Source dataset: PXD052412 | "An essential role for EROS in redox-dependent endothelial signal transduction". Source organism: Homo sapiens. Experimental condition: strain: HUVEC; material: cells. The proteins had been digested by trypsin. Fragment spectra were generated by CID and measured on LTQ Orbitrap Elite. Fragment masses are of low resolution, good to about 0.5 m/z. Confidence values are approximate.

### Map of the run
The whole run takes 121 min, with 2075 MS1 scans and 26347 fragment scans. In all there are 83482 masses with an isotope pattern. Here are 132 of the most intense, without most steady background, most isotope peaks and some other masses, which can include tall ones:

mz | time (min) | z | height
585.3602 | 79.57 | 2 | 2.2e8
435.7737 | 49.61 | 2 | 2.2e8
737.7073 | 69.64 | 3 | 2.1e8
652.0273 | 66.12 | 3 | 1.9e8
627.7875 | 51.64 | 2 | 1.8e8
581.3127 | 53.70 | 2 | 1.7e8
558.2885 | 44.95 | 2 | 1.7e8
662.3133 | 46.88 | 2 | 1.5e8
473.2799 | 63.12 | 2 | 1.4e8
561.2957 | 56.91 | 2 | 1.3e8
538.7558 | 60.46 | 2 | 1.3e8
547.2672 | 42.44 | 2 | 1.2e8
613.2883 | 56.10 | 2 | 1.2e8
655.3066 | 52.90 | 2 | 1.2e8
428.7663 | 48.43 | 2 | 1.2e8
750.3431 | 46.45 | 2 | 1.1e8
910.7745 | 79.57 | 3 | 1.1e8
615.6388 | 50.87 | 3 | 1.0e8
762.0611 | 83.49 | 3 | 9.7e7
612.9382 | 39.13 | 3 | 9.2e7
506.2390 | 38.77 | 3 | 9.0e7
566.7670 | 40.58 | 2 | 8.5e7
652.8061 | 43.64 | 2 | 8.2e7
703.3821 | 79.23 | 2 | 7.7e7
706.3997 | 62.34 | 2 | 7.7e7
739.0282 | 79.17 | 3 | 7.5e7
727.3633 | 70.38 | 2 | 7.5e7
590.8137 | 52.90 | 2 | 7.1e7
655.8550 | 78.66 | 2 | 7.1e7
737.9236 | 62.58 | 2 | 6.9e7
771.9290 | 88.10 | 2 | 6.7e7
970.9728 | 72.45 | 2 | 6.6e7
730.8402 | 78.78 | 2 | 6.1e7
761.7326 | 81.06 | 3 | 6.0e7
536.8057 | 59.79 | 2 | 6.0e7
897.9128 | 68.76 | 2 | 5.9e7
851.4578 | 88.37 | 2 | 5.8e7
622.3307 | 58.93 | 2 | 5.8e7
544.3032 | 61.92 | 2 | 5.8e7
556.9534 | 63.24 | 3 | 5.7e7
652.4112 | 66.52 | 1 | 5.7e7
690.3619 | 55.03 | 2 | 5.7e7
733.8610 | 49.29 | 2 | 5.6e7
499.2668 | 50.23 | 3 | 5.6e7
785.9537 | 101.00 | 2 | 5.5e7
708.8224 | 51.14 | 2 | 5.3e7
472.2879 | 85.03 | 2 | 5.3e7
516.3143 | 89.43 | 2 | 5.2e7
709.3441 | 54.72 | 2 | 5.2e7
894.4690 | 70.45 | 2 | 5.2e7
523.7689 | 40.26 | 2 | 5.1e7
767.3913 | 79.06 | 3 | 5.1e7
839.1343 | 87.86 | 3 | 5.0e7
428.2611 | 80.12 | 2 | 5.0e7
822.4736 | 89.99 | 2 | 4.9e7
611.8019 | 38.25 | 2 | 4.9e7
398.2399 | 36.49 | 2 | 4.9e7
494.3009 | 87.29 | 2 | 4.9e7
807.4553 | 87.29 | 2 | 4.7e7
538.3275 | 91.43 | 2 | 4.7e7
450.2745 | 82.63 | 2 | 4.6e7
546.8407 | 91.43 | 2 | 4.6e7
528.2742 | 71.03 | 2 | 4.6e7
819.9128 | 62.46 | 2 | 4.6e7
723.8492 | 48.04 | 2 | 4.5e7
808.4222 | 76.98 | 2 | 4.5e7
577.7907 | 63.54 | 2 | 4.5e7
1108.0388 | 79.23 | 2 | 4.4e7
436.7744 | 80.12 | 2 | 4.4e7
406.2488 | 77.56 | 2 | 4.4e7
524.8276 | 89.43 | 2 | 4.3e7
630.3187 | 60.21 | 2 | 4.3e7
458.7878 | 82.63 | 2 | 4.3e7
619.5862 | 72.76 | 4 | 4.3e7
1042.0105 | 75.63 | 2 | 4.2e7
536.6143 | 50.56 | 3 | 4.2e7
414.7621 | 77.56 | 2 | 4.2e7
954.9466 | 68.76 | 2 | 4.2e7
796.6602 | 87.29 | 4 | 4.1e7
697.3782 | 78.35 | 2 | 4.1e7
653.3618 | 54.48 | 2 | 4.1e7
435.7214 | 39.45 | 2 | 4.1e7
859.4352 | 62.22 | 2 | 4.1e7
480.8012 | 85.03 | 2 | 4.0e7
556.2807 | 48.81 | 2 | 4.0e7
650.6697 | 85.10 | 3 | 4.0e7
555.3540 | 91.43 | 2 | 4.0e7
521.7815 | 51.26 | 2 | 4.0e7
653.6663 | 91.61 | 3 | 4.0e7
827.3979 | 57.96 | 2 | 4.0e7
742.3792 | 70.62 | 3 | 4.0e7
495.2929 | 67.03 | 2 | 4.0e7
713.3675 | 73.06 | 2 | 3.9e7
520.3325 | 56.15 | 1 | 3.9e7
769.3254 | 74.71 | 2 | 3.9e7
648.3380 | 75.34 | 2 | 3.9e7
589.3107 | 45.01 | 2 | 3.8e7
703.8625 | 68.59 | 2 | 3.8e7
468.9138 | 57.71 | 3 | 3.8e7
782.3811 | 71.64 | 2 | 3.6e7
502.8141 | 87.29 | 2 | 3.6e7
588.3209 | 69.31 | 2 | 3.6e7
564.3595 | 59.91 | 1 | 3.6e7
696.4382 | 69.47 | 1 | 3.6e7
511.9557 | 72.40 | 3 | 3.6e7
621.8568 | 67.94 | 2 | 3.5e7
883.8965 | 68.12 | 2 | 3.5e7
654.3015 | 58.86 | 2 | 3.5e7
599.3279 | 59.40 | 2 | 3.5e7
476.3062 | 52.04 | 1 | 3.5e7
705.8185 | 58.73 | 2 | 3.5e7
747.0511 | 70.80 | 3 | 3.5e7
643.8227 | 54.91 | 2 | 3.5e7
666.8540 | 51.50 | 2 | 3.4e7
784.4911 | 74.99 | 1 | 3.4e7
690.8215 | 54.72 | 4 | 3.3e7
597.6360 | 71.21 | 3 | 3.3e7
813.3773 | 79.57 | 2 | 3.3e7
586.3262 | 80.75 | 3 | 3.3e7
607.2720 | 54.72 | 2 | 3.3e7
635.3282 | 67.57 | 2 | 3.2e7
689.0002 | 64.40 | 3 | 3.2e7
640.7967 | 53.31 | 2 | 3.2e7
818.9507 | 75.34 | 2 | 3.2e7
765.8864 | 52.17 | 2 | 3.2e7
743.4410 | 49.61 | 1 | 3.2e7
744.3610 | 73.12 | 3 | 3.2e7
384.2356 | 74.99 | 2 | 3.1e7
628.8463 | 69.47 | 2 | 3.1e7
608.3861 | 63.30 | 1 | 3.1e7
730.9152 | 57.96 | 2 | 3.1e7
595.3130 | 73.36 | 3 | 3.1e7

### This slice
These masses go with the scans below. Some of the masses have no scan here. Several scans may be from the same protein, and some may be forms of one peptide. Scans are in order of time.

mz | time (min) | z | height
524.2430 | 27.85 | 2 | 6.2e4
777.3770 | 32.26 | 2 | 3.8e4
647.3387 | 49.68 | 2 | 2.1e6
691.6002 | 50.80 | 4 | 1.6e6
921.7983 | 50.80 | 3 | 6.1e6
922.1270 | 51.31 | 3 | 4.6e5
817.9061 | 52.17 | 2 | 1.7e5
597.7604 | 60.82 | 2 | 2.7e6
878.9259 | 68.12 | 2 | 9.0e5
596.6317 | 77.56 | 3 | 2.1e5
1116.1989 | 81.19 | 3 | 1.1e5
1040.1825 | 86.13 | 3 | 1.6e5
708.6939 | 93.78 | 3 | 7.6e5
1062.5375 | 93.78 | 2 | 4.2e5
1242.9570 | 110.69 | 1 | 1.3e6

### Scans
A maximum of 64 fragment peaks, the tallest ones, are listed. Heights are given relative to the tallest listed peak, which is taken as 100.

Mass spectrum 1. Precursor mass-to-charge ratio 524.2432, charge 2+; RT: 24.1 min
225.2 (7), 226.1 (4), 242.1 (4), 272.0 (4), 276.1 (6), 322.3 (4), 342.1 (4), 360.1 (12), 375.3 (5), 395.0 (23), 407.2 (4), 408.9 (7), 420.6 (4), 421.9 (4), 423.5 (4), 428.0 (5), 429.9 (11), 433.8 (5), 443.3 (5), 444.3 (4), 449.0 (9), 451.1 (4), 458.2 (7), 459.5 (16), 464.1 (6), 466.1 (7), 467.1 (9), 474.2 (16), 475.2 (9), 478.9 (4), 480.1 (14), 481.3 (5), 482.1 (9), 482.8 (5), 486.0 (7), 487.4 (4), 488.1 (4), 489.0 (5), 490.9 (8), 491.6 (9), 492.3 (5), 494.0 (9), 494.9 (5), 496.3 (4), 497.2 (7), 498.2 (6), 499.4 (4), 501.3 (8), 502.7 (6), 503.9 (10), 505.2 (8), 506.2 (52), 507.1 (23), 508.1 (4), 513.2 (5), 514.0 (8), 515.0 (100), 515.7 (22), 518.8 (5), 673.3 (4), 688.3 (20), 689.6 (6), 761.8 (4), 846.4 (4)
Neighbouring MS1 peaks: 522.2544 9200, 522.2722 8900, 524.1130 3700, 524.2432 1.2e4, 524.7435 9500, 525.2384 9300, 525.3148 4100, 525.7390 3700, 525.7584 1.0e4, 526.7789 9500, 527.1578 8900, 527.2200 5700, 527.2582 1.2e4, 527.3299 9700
Fragment annotation: y2 +PR (272.0), y3 +C (375.3), y4 +V (474.2), y6 +VD (688.3), b3 +MMP (360.1), b6 +VDV (673.3), b3-18 (342.1), parent-18(2+) (515.0)
Call: MMPVDVCPR
Certainty: highly likely, 90%
Lower-ranked matches: n/a

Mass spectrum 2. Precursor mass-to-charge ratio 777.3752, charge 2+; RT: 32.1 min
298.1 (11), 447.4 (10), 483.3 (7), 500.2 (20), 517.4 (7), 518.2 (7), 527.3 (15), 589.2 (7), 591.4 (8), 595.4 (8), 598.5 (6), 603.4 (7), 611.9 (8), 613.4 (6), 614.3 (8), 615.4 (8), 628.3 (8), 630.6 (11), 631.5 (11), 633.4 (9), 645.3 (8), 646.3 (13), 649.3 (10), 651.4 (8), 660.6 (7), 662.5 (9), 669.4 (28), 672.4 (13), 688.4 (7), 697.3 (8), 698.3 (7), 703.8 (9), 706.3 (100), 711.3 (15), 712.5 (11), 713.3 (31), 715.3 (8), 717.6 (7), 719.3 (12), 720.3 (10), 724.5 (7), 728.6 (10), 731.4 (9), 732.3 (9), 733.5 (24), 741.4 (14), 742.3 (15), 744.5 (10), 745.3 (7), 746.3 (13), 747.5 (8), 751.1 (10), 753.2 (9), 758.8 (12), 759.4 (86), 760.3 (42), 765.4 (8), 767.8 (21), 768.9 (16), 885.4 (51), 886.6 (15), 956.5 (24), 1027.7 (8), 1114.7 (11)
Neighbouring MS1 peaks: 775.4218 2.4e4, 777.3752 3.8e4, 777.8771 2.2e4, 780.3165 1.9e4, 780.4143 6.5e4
Fragment annotation: y5 (589.2), y6 +G (646.3), y7 +A (717.6), y9 +PA (885.4), y10 +A (956.5), y11 +A (1027.7), y12 +S (1114.7), y15(2+) +PAE (706.3), b6 (527.3), b7 +A (598.5), b8 +A (669.4), y6-18 (628.3), y13-18(2+) (613.4), b8-18 (651.4), y9+i (886.6)
Call: AAPAESAAPAAGEEPSK
Certainty: almost certain, 99%
Lower-ranked matches: n/a

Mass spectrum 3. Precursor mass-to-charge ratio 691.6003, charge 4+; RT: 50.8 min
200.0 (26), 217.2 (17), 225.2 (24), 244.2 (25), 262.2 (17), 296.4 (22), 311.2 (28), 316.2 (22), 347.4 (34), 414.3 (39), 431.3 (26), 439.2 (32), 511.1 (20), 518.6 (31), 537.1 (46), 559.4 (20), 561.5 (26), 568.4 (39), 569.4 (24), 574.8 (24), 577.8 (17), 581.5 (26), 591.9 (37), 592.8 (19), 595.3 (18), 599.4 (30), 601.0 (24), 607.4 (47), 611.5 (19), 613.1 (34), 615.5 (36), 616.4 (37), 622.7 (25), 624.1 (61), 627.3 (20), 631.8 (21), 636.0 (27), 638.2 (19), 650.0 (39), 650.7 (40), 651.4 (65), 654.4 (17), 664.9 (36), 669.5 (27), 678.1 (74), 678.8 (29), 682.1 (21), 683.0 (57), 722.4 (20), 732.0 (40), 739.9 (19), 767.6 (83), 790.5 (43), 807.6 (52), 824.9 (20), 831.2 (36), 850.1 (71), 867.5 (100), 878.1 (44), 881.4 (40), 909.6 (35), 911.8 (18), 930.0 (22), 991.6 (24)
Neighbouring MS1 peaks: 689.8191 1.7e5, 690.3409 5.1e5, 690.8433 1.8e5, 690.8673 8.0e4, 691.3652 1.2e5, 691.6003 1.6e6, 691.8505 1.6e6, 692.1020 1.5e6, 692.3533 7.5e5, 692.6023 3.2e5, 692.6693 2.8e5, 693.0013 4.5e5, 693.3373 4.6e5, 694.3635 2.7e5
Fragment annotation: y3 +TVK (347.4), y7 (790.5), y9 +NS (991.6), y17(2+) (878.1), b2 +AQ (200.0), b8 (654.4), b15(2+) (732.0), b16(2+) +A (767.6)
Call: AQGPAASAEEPKPVEAPAANSDQTVTVK
Certainty: highly likely, 90%
Lower-ranked matches: n/a

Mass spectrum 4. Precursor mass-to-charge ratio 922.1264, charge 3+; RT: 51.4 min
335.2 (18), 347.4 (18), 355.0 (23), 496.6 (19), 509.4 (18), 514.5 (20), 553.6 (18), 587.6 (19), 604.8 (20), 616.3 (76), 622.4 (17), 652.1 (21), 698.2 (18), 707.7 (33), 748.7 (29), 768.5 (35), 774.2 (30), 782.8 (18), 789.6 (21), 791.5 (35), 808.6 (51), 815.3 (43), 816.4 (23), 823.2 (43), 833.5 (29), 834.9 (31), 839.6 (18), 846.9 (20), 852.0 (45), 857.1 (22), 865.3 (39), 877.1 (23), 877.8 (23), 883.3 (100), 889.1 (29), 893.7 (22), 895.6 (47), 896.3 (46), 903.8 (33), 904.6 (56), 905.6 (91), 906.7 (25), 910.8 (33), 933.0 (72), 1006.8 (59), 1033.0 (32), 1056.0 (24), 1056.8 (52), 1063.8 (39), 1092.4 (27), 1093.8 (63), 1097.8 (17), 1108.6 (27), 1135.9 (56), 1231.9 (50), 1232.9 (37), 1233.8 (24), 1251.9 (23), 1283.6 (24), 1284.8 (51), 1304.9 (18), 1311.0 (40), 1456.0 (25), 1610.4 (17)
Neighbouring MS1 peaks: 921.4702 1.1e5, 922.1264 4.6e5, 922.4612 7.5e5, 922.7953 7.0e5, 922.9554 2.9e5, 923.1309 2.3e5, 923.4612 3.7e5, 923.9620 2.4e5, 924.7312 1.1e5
Fragment annotation: y3 +TVK (347.4), y10 (1063.8), y12(2+) +PA (616.3), y13(2+) +A (652.1), y20(2+) (1056.0), y26(2+) (1283.6)
Call: AQGPAASAEEPKPVEAPAAN(deam)SDQTVTVK
Certainty: less likely, 30%
Lower-ranked matches: AQGPAASAEEPKPVEAPAANSDQ(deam)TVTVK (less likely, 20%)
The peaks do not settle the modification site.

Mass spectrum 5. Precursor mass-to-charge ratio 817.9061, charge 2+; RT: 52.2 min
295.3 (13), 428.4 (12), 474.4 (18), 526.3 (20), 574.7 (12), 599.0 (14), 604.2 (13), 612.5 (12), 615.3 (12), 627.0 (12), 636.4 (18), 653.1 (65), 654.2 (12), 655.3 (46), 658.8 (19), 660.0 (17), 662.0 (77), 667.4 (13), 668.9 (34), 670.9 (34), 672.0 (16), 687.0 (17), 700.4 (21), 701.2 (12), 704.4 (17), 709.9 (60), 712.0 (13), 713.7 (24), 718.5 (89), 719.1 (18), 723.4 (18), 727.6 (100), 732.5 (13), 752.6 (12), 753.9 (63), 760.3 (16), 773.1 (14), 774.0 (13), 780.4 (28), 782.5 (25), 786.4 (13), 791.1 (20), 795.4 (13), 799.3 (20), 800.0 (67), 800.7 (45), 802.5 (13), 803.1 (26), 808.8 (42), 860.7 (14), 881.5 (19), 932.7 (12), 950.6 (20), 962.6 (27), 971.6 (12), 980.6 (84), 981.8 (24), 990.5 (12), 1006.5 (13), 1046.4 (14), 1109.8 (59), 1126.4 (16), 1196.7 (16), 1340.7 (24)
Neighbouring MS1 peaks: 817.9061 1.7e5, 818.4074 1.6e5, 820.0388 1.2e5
Fragment annotation: y2 +LY (295.3), y5 +SSG (526.3), y6 +E (655.3), b7 (780.4), b8 +T (881.5), b9 +V (980.6), b11 +ES (1196.7), b11(2+) (599.0), b13 +SG (1340.7), b13(2+) (670.9), b14(2+) +L (727.6), b9-18 (962.6), parent-18(2+) (808.8), b9+i (981.8)
Call: VHIQSSQTVESSGLY
Certainty: almost certain, 99%
Lower-ranked matches: n/a

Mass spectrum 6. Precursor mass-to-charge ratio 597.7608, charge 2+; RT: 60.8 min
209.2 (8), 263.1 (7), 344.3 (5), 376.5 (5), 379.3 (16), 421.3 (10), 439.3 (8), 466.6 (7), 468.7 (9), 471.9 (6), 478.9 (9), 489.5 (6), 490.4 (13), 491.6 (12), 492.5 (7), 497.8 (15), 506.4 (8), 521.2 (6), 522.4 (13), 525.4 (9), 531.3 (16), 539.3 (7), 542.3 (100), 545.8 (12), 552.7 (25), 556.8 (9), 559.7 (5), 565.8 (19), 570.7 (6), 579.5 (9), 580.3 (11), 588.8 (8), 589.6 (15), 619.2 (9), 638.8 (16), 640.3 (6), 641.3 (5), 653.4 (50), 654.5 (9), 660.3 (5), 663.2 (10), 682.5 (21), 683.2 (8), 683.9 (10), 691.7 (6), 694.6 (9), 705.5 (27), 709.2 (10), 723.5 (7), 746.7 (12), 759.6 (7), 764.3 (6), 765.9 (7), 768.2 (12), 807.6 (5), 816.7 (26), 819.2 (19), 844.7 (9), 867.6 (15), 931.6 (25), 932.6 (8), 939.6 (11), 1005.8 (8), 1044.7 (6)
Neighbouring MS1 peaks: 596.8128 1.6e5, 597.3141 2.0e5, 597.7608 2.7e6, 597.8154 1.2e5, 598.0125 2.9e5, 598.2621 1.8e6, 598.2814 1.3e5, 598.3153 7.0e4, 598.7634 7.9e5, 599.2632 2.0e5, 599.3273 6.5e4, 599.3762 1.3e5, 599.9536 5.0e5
Fragment annotation: y4 (490.4), y5 +Y (653.4), b5 (542.3), b6 +Y (705.5), parent-18(2+) (588.8), y5+i (654.5)
Call: SEPDLYCDPR
Certainty: more likely than not, 80%
Lower-ranked matches: n/a

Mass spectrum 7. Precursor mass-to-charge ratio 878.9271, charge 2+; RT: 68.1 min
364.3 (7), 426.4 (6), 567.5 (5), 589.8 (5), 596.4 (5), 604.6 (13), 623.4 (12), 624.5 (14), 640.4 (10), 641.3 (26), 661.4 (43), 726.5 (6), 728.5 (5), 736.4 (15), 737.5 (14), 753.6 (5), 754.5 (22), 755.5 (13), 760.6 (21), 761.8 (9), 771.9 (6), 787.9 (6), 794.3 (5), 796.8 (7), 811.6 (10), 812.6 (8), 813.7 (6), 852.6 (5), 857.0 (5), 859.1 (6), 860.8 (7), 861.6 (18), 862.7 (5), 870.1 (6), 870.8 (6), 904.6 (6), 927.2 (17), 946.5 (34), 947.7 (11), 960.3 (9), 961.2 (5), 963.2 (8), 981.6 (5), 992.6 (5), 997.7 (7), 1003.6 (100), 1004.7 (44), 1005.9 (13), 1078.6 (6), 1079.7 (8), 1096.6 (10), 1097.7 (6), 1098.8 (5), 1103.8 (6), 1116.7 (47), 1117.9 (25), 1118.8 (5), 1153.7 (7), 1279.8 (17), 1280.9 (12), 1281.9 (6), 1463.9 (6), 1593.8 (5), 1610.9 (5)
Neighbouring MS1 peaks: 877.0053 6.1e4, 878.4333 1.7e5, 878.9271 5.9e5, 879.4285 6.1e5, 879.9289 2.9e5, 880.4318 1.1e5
Fragment annotation: y5 (604.6), y6 +G (661.4), y7 +V (760.6), y9 +GE (946.5), y10 +G (1003.6), y11 +I (1116.7), y12 +Y (1279.8), y12(2+) (640.4), b5 (641.3), b6 +I (754.5), b7 +G (811.6), b10 +GEV (1096.6), b11 +G (1153.7), b15 (1610.9), b5-18 (623.4), b5-17 (624.5), b6-18 (736.4), b7-17 (794.3), b10-18 (1078.6), b10-17 (1079.7), b14-18 (1463.9), b15-17 (1593.8), a6 (726.5), parent-18(2+) (870.1), b6+i (755.5), y7+i (761.8), y9+i (947.7), y10+i (1004.7), b10+i (1097.7), y12+i (1280.9)
Call: NTDFYIGGEVGNTLEK
Certainty: almost certain, 99%
Lower-ranked matches: n/a

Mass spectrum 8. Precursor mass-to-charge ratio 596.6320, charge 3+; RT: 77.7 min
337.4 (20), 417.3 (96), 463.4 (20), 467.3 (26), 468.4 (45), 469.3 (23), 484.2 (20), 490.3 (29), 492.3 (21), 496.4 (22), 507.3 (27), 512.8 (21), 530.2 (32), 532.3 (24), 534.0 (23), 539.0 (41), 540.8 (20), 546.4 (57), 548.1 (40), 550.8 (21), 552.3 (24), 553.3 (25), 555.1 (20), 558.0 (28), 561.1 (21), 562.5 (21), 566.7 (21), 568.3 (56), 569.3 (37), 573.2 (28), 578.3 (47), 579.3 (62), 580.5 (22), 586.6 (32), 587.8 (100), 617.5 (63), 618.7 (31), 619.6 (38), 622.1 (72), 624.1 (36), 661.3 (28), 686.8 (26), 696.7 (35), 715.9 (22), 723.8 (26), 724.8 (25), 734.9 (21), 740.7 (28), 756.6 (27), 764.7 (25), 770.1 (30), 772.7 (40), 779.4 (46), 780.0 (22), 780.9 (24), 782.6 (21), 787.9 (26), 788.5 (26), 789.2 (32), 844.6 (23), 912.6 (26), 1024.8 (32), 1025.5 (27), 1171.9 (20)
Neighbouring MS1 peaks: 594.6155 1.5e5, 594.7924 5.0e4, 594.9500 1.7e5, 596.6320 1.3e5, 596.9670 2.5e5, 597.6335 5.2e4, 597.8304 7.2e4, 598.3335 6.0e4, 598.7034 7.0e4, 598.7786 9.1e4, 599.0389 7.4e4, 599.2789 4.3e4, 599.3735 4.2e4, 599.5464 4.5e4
Fragment annotation: y4 (417.3), y5 +E (546.4), y6 +A (617.5), b7 (782.6), b9 +EL (1024.8), b9(2+) (512.8), b10 +F (1171.9), b10(2+) (586.6), b11(2+) +A (622.1), b12(2+) +E (686.8), b14(2+) +GQ (779.4), b14-18(2+) (770.1)
Call: IPELEEAELFAEGQGR
Certainty: almost certain, 99%
Lower-ranked matches: n/a

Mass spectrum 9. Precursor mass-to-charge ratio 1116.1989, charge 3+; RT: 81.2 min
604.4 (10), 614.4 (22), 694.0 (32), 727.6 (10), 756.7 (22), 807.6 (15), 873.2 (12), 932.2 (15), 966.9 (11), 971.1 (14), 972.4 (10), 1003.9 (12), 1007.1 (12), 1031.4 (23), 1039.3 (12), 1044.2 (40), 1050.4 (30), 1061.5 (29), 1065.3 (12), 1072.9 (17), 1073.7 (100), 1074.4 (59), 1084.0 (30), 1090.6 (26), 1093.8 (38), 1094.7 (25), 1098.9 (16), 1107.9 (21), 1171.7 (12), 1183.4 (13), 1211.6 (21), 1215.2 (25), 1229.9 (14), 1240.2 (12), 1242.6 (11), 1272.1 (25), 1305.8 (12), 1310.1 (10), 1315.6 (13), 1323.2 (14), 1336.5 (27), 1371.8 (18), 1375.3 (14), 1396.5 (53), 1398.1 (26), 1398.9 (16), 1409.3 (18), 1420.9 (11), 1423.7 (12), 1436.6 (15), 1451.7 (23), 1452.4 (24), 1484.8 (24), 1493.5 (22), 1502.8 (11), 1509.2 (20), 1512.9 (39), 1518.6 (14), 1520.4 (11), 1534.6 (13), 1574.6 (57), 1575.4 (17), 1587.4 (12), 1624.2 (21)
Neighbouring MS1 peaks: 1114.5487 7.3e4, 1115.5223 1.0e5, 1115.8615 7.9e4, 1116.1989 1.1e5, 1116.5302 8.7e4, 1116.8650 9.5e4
Fragment annotation: y10(2+) (614.4), y23(2+) (1272.1), y27(2+) (1436.6), y29(2+) +GG (1493.5), y30(2+) +Y (1574.6), y30(3+) (1050.4), y31(2+) +V (1624.2), b7 (604.4), b25(2+) (1211.6), b28(2+) +LEQ (1396.5), b30(2+) +YA (1512.9), b27-18(2+) (1323.2)
Call: VVYGGGAAEISCALAVSQEADKCPTLEQYAM[+15.9949]R
Certainty: highly likely, 90%
Lower-ranked matches: n/a

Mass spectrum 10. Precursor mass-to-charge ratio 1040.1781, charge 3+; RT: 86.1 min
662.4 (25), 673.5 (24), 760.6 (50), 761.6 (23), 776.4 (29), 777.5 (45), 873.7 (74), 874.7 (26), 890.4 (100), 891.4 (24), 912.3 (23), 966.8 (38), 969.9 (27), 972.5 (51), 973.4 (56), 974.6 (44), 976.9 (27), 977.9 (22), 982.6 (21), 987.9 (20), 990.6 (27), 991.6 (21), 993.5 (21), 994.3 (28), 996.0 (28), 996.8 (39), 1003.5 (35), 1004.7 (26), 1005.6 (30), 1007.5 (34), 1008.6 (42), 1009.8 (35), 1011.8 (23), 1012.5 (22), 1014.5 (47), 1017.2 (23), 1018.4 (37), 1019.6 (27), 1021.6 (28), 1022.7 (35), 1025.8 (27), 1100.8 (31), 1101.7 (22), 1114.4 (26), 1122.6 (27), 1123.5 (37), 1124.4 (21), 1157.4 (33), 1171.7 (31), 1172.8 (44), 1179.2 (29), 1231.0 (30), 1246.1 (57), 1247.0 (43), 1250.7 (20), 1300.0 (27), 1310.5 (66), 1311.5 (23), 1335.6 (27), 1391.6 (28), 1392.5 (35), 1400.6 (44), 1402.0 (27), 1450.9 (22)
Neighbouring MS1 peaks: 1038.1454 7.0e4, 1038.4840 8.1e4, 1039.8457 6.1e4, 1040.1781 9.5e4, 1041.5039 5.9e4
Fragment annotation: y7 (673.5), y8 +S (760.6), y9 +L (873.7), y10 +V (972.5), y11 +Q (1100.8), y12 +A (1171.7), y13 +Q (1300.0), y14 +T (1400.6), y21(2+) (1022.7), b22(2+) (1123.5), b28(2+) (1402.0), y8+i (761.6), y9+i (874.7), y11+i (1101.7)
Call: ANQAIQM[+15.9949]ACQSLGEPGCTQAQVLSAATIVAK
Certainty: highly likely, 90%
Lower-ranked matches: n/a

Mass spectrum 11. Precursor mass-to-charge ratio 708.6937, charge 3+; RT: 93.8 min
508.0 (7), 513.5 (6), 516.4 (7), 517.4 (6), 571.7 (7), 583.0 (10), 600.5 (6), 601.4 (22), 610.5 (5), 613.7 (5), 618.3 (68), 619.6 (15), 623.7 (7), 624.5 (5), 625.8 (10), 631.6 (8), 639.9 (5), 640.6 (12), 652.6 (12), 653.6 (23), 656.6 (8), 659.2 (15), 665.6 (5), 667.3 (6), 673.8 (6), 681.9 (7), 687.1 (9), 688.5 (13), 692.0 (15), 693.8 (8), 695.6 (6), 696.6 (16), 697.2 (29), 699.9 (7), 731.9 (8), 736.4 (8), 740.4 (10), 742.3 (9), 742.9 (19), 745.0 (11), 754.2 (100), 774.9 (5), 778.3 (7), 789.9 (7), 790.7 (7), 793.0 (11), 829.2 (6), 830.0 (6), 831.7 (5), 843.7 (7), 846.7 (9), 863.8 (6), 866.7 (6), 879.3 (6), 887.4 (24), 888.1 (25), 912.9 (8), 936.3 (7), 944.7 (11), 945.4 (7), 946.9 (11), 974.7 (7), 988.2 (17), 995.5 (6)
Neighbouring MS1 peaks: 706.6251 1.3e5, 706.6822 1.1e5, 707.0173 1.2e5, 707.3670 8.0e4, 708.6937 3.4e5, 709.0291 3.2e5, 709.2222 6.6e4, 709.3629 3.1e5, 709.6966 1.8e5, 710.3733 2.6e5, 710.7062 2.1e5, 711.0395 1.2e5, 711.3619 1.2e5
Fragment annotation: y6 (618.3), y13(2+) (692.0), b11(2+) (583.0), b12(2+) +D (640.6), b14(2+) +NL (754.2), b17(2+) +PGI (887.4), b18(2+) +N (944.7), b19(2+) +S (988.2), b13-18(2+) (688.5), b14-18(2+) (745.0), b7 or y14(2+) (742.3)
Call: VDSILLTHIGDDNLPGINSM
Certainty: highly likely, 90%
Lower-ranked matches: n/a

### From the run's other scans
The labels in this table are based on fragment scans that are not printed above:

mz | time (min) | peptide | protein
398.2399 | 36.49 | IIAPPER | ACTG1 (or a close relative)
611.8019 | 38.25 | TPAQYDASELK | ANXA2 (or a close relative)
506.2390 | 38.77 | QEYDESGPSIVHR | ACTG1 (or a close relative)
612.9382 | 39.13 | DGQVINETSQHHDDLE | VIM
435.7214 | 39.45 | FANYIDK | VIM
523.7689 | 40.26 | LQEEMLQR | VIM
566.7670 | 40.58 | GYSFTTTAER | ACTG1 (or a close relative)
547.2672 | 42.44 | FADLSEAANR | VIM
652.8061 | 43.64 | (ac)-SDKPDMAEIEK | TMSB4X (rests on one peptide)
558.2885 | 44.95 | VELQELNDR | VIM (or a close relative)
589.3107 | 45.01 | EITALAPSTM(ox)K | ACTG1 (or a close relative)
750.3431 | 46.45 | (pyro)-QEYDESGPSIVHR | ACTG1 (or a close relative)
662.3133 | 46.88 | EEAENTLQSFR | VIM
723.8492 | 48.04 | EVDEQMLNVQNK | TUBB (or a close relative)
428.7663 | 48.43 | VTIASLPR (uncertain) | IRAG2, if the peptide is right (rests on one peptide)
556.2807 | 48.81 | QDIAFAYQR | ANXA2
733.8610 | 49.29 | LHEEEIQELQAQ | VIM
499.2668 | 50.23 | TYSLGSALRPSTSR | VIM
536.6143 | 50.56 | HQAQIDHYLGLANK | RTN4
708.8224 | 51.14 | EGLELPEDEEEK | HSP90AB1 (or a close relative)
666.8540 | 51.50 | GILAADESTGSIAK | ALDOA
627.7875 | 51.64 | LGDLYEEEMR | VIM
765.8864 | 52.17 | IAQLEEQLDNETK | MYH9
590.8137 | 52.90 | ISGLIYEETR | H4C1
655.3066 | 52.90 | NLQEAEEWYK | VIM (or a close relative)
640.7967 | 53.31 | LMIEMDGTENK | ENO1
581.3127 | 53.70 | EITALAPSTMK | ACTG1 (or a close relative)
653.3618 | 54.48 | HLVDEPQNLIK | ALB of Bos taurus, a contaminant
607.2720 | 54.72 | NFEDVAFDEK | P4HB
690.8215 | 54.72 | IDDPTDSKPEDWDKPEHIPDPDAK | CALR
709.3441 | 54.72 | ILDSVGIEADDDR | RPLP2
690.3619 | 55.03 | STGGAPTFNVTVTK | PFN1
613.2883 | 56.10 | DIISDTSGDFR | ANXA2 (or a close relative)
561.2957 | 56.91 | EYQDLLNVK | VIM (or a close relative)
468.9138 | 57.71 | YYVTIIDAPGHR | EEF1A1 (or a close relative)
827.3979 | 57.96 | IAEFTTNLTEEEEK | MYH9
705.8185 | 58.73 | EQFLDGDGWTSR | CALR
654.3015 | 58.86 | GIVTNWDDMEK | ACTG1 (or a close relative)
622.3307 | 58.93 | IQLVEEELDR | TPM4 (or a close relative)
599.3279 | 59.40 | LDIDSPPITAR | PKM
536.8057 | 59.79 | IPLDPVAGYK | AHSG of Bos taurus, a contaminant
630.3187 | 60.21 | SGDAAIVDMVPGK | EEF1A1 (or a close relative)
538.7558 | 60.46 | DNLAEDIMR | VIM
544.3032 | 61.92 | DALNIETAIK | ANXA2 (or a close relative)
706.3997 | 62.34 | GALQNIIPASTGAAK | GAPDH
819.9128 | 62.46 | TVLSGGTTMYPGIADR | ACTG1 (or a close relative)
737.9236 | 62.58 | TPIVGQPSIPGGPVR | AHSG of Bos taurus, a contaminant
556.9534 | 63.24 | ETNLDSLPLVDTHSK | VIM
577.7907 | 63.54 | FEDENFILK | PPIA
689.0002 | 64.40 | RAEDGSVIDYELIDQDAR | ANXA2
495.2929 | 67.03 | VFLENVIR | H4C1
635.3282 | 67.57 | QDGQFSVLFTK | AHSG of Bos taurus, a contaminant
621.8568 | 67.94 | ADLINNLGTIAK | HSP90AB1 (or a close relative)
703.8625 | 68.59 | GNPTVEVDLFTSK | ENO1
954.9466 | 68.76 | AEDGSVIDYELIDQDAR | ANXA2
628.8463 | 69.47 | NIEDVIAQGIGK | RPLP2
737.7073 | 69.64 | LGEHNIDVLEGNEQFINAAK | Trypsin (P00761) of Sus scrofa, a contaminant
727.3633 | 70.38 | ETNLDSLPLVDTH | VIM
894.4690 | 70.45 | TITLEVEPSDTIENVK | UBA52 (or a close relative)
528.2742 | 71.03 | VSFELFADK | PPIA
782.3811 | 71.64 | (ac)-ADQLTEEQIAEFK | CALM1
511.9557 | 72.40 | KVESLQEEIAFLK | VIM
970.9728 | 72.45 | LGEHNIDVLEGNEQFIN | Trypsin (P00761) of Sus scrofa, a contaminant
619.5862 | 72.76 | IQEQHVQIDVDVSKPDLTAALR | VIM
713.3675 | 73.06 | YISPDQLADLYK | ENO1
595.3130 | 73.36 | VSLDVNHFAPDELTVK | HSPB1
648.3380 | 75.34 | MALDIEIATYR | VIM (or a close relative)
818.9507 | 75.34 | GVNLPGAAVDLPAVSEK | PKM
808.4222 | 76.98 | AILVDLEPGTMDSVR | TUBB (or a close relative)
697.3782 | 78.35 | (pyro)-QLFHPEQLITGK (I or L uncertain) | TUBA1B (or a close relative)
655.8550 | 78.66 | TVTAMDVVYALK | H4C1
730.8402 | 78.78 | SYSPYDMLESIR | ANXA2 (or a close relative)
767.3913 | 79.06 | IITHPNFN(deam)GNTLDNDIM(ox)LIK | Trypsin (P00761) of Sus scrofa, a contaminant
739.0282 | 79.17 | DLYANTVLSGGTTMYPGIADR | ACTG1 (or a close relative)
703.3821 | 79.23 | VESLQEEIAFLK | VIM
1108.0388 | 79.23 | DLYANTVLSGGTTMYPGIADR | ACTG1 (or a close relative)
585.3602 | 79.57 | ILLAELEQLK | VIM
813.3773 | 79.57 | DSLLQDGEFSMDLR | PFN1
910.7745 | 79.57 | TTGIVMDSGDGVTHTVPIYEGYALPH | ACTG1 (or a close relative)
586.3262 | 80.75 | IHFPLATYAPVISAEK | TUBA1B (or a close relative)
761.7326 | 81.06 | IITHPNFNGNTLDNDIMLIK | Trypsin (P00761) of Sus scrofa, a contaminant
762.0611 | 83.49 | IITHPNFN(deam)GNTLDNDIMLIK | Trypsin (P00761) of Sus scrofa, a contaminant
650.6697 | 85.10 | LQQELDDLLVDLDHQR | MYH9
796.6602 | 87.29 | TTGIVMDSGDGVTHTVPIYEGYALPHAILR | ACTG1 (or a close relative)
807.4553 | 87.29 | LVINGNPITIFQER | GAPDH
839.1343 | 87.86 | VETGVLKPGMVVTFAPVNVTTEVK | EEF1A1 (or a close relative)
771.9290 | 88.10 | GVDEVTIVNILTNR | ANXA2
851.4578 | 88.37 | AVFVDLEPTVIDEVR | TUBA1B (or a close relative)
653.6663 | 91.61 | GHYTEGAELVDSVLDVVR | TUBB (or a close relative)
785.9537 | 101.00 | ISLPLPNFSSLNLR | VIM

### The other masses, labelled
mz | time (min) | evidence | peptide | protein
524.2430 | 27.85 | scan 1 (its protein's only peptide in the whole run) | MMPVDVCPR | CCDC192 (rests on one peptide)
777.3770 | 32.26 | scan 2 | AAPAESAAPAAGEEPSK | BASP1
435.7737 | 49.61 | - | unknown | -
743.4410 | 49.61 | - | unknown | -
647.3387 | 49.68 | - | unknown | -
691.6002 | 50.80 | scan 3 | AQGPAASAEEPKPVEAPAANSDQTVTVK | BASP1
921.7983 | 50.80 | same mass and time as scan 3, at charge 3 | AQGPAASAEEPKPVEAPAANSDQTVTVK | BASP1
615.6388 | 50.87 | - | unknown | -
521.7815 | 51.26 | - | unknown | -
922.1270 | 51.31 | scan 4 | AQGPAASAEEPKPVEAPAAN(deam)SDQTVTVK (only a guess) | BASP1, if the peptide is right
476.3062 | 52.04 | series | likely an ethoxylated polymer, one of a series with steps of C2H4O | -
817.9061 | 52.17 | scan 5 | VHIQSSQTVESSGLY | MCAM
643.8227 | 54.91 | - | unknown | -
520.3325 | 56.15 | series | likely an ethoxylated polymer, one of a series with steps of C2H4O | -
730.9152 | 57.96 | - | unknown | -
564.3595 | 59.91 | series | likely an ethoxylated polymer, one of a series with steps of C2H4O | -
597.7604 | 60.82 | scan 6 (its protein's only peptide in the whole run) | SEPDLYCDPR (uncertain) | PKP1, if the peptide is right (rests on one peptide)
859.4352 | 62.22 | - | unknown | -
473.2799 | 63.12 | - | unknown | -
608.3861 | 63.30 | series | likely an ethoxylated polymer, one of a series with steps of C2H4O | -
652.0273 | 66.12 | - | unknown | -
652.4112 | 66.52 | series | likely an ethoxylated polymer, one of a series with steps of C2H4O | -
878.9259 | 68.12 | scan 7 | NTDFYIGGEVGNTLEK | MACROH2A1
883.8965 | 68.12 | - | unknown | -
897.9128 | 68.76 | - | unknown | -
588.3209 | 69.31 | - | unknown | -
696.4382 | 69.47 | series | likely an ethoxylated polymer, one of a series with steps of C2H4O | -
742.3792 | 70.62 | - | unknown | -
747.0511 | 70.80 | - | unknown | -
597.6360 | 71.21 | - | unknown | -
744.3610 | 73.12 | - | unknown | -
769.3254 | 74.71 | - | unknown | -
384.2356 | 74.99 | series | likely an ethoxylated polymer, one of a series with steps of C2H4O | -
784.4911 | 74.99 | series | likely an ethoxylated polymer, one of a series with steps of C2H4O | -
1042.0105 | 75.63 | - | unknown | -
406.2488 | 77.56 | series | likely an ethoxylated polymer, one of a series with steps of C2H4O | -
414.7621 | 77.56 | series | likely an ethoxylated polymer, one of a series with steps of C2H4O | -
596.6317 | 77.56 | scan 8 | IPELEEAELFAEGQGR | PIEZO1
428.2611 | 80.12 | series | likely an ethoxylated polymer, one of a series with steps of C2H4O | -
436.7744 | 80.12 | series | likely an ethoxylated polymer, one of a series with steps of C2H4O | -
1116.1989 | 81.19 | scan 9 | VVYGGGAAEISCALAVSQEADKCPTLEQYAM[+15.9949]R | CCT5
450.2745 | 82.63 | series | likely an ethoxylated polymer, one of a series with steps of C2H4O | -
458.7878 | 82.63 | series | likely an ethoxylated polymer, one of a series with steps of C2H4O | -
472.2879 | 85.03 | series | likely an ethoxylated polymer, one of a series with steps of C2H4O | -
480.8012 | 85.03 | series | likely an ethoxylated polymer, one of a series with steps of C2H4O | -
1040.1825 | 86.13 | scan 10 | ANQAIQM[+15.9949]ACQSLGEPGCTQAQVLSAATIVAK | TLN1
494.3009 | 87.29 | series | likely an ethoxylated polymer, one of a series with steps of C2H4O | -
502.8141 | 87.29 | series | likely an ethoxylated polymer, one of a series with steps of C2H4O | -
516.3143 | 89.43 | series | likely an ethoxylated polymer, one of a series with steps of C2H4O | -
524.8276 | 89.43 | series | likely an ethoxylated polymer, one of a series with steps of C2H4O | -
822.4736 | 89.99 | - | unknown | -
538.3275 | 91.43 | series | likely an ethoxylated polymer, one of a series with steps of C2H4O | -
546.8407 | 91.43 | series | likely an ethoxylated polymer, one of a series with steps of C2H4O | -
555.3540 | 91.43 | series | likely an ethoxylated polymer, one of a series with steps of C2H4O | -
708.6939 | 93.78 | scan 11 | VDSILLTHIGDDNLPGINSM | MAP1B
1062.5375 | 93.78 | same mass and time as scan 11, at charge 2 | VDSILLTHIGDDNLPGINSM | MAP1B
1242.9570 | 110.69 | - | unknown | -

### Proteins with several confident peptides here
- Scans 2 and 3: 2 peptides of Brain acid soluble protein 1 (BASP1, P80723). These scans cover residues 127-143 and 199-226 of its 227 residues. Scan 4 may belong here too.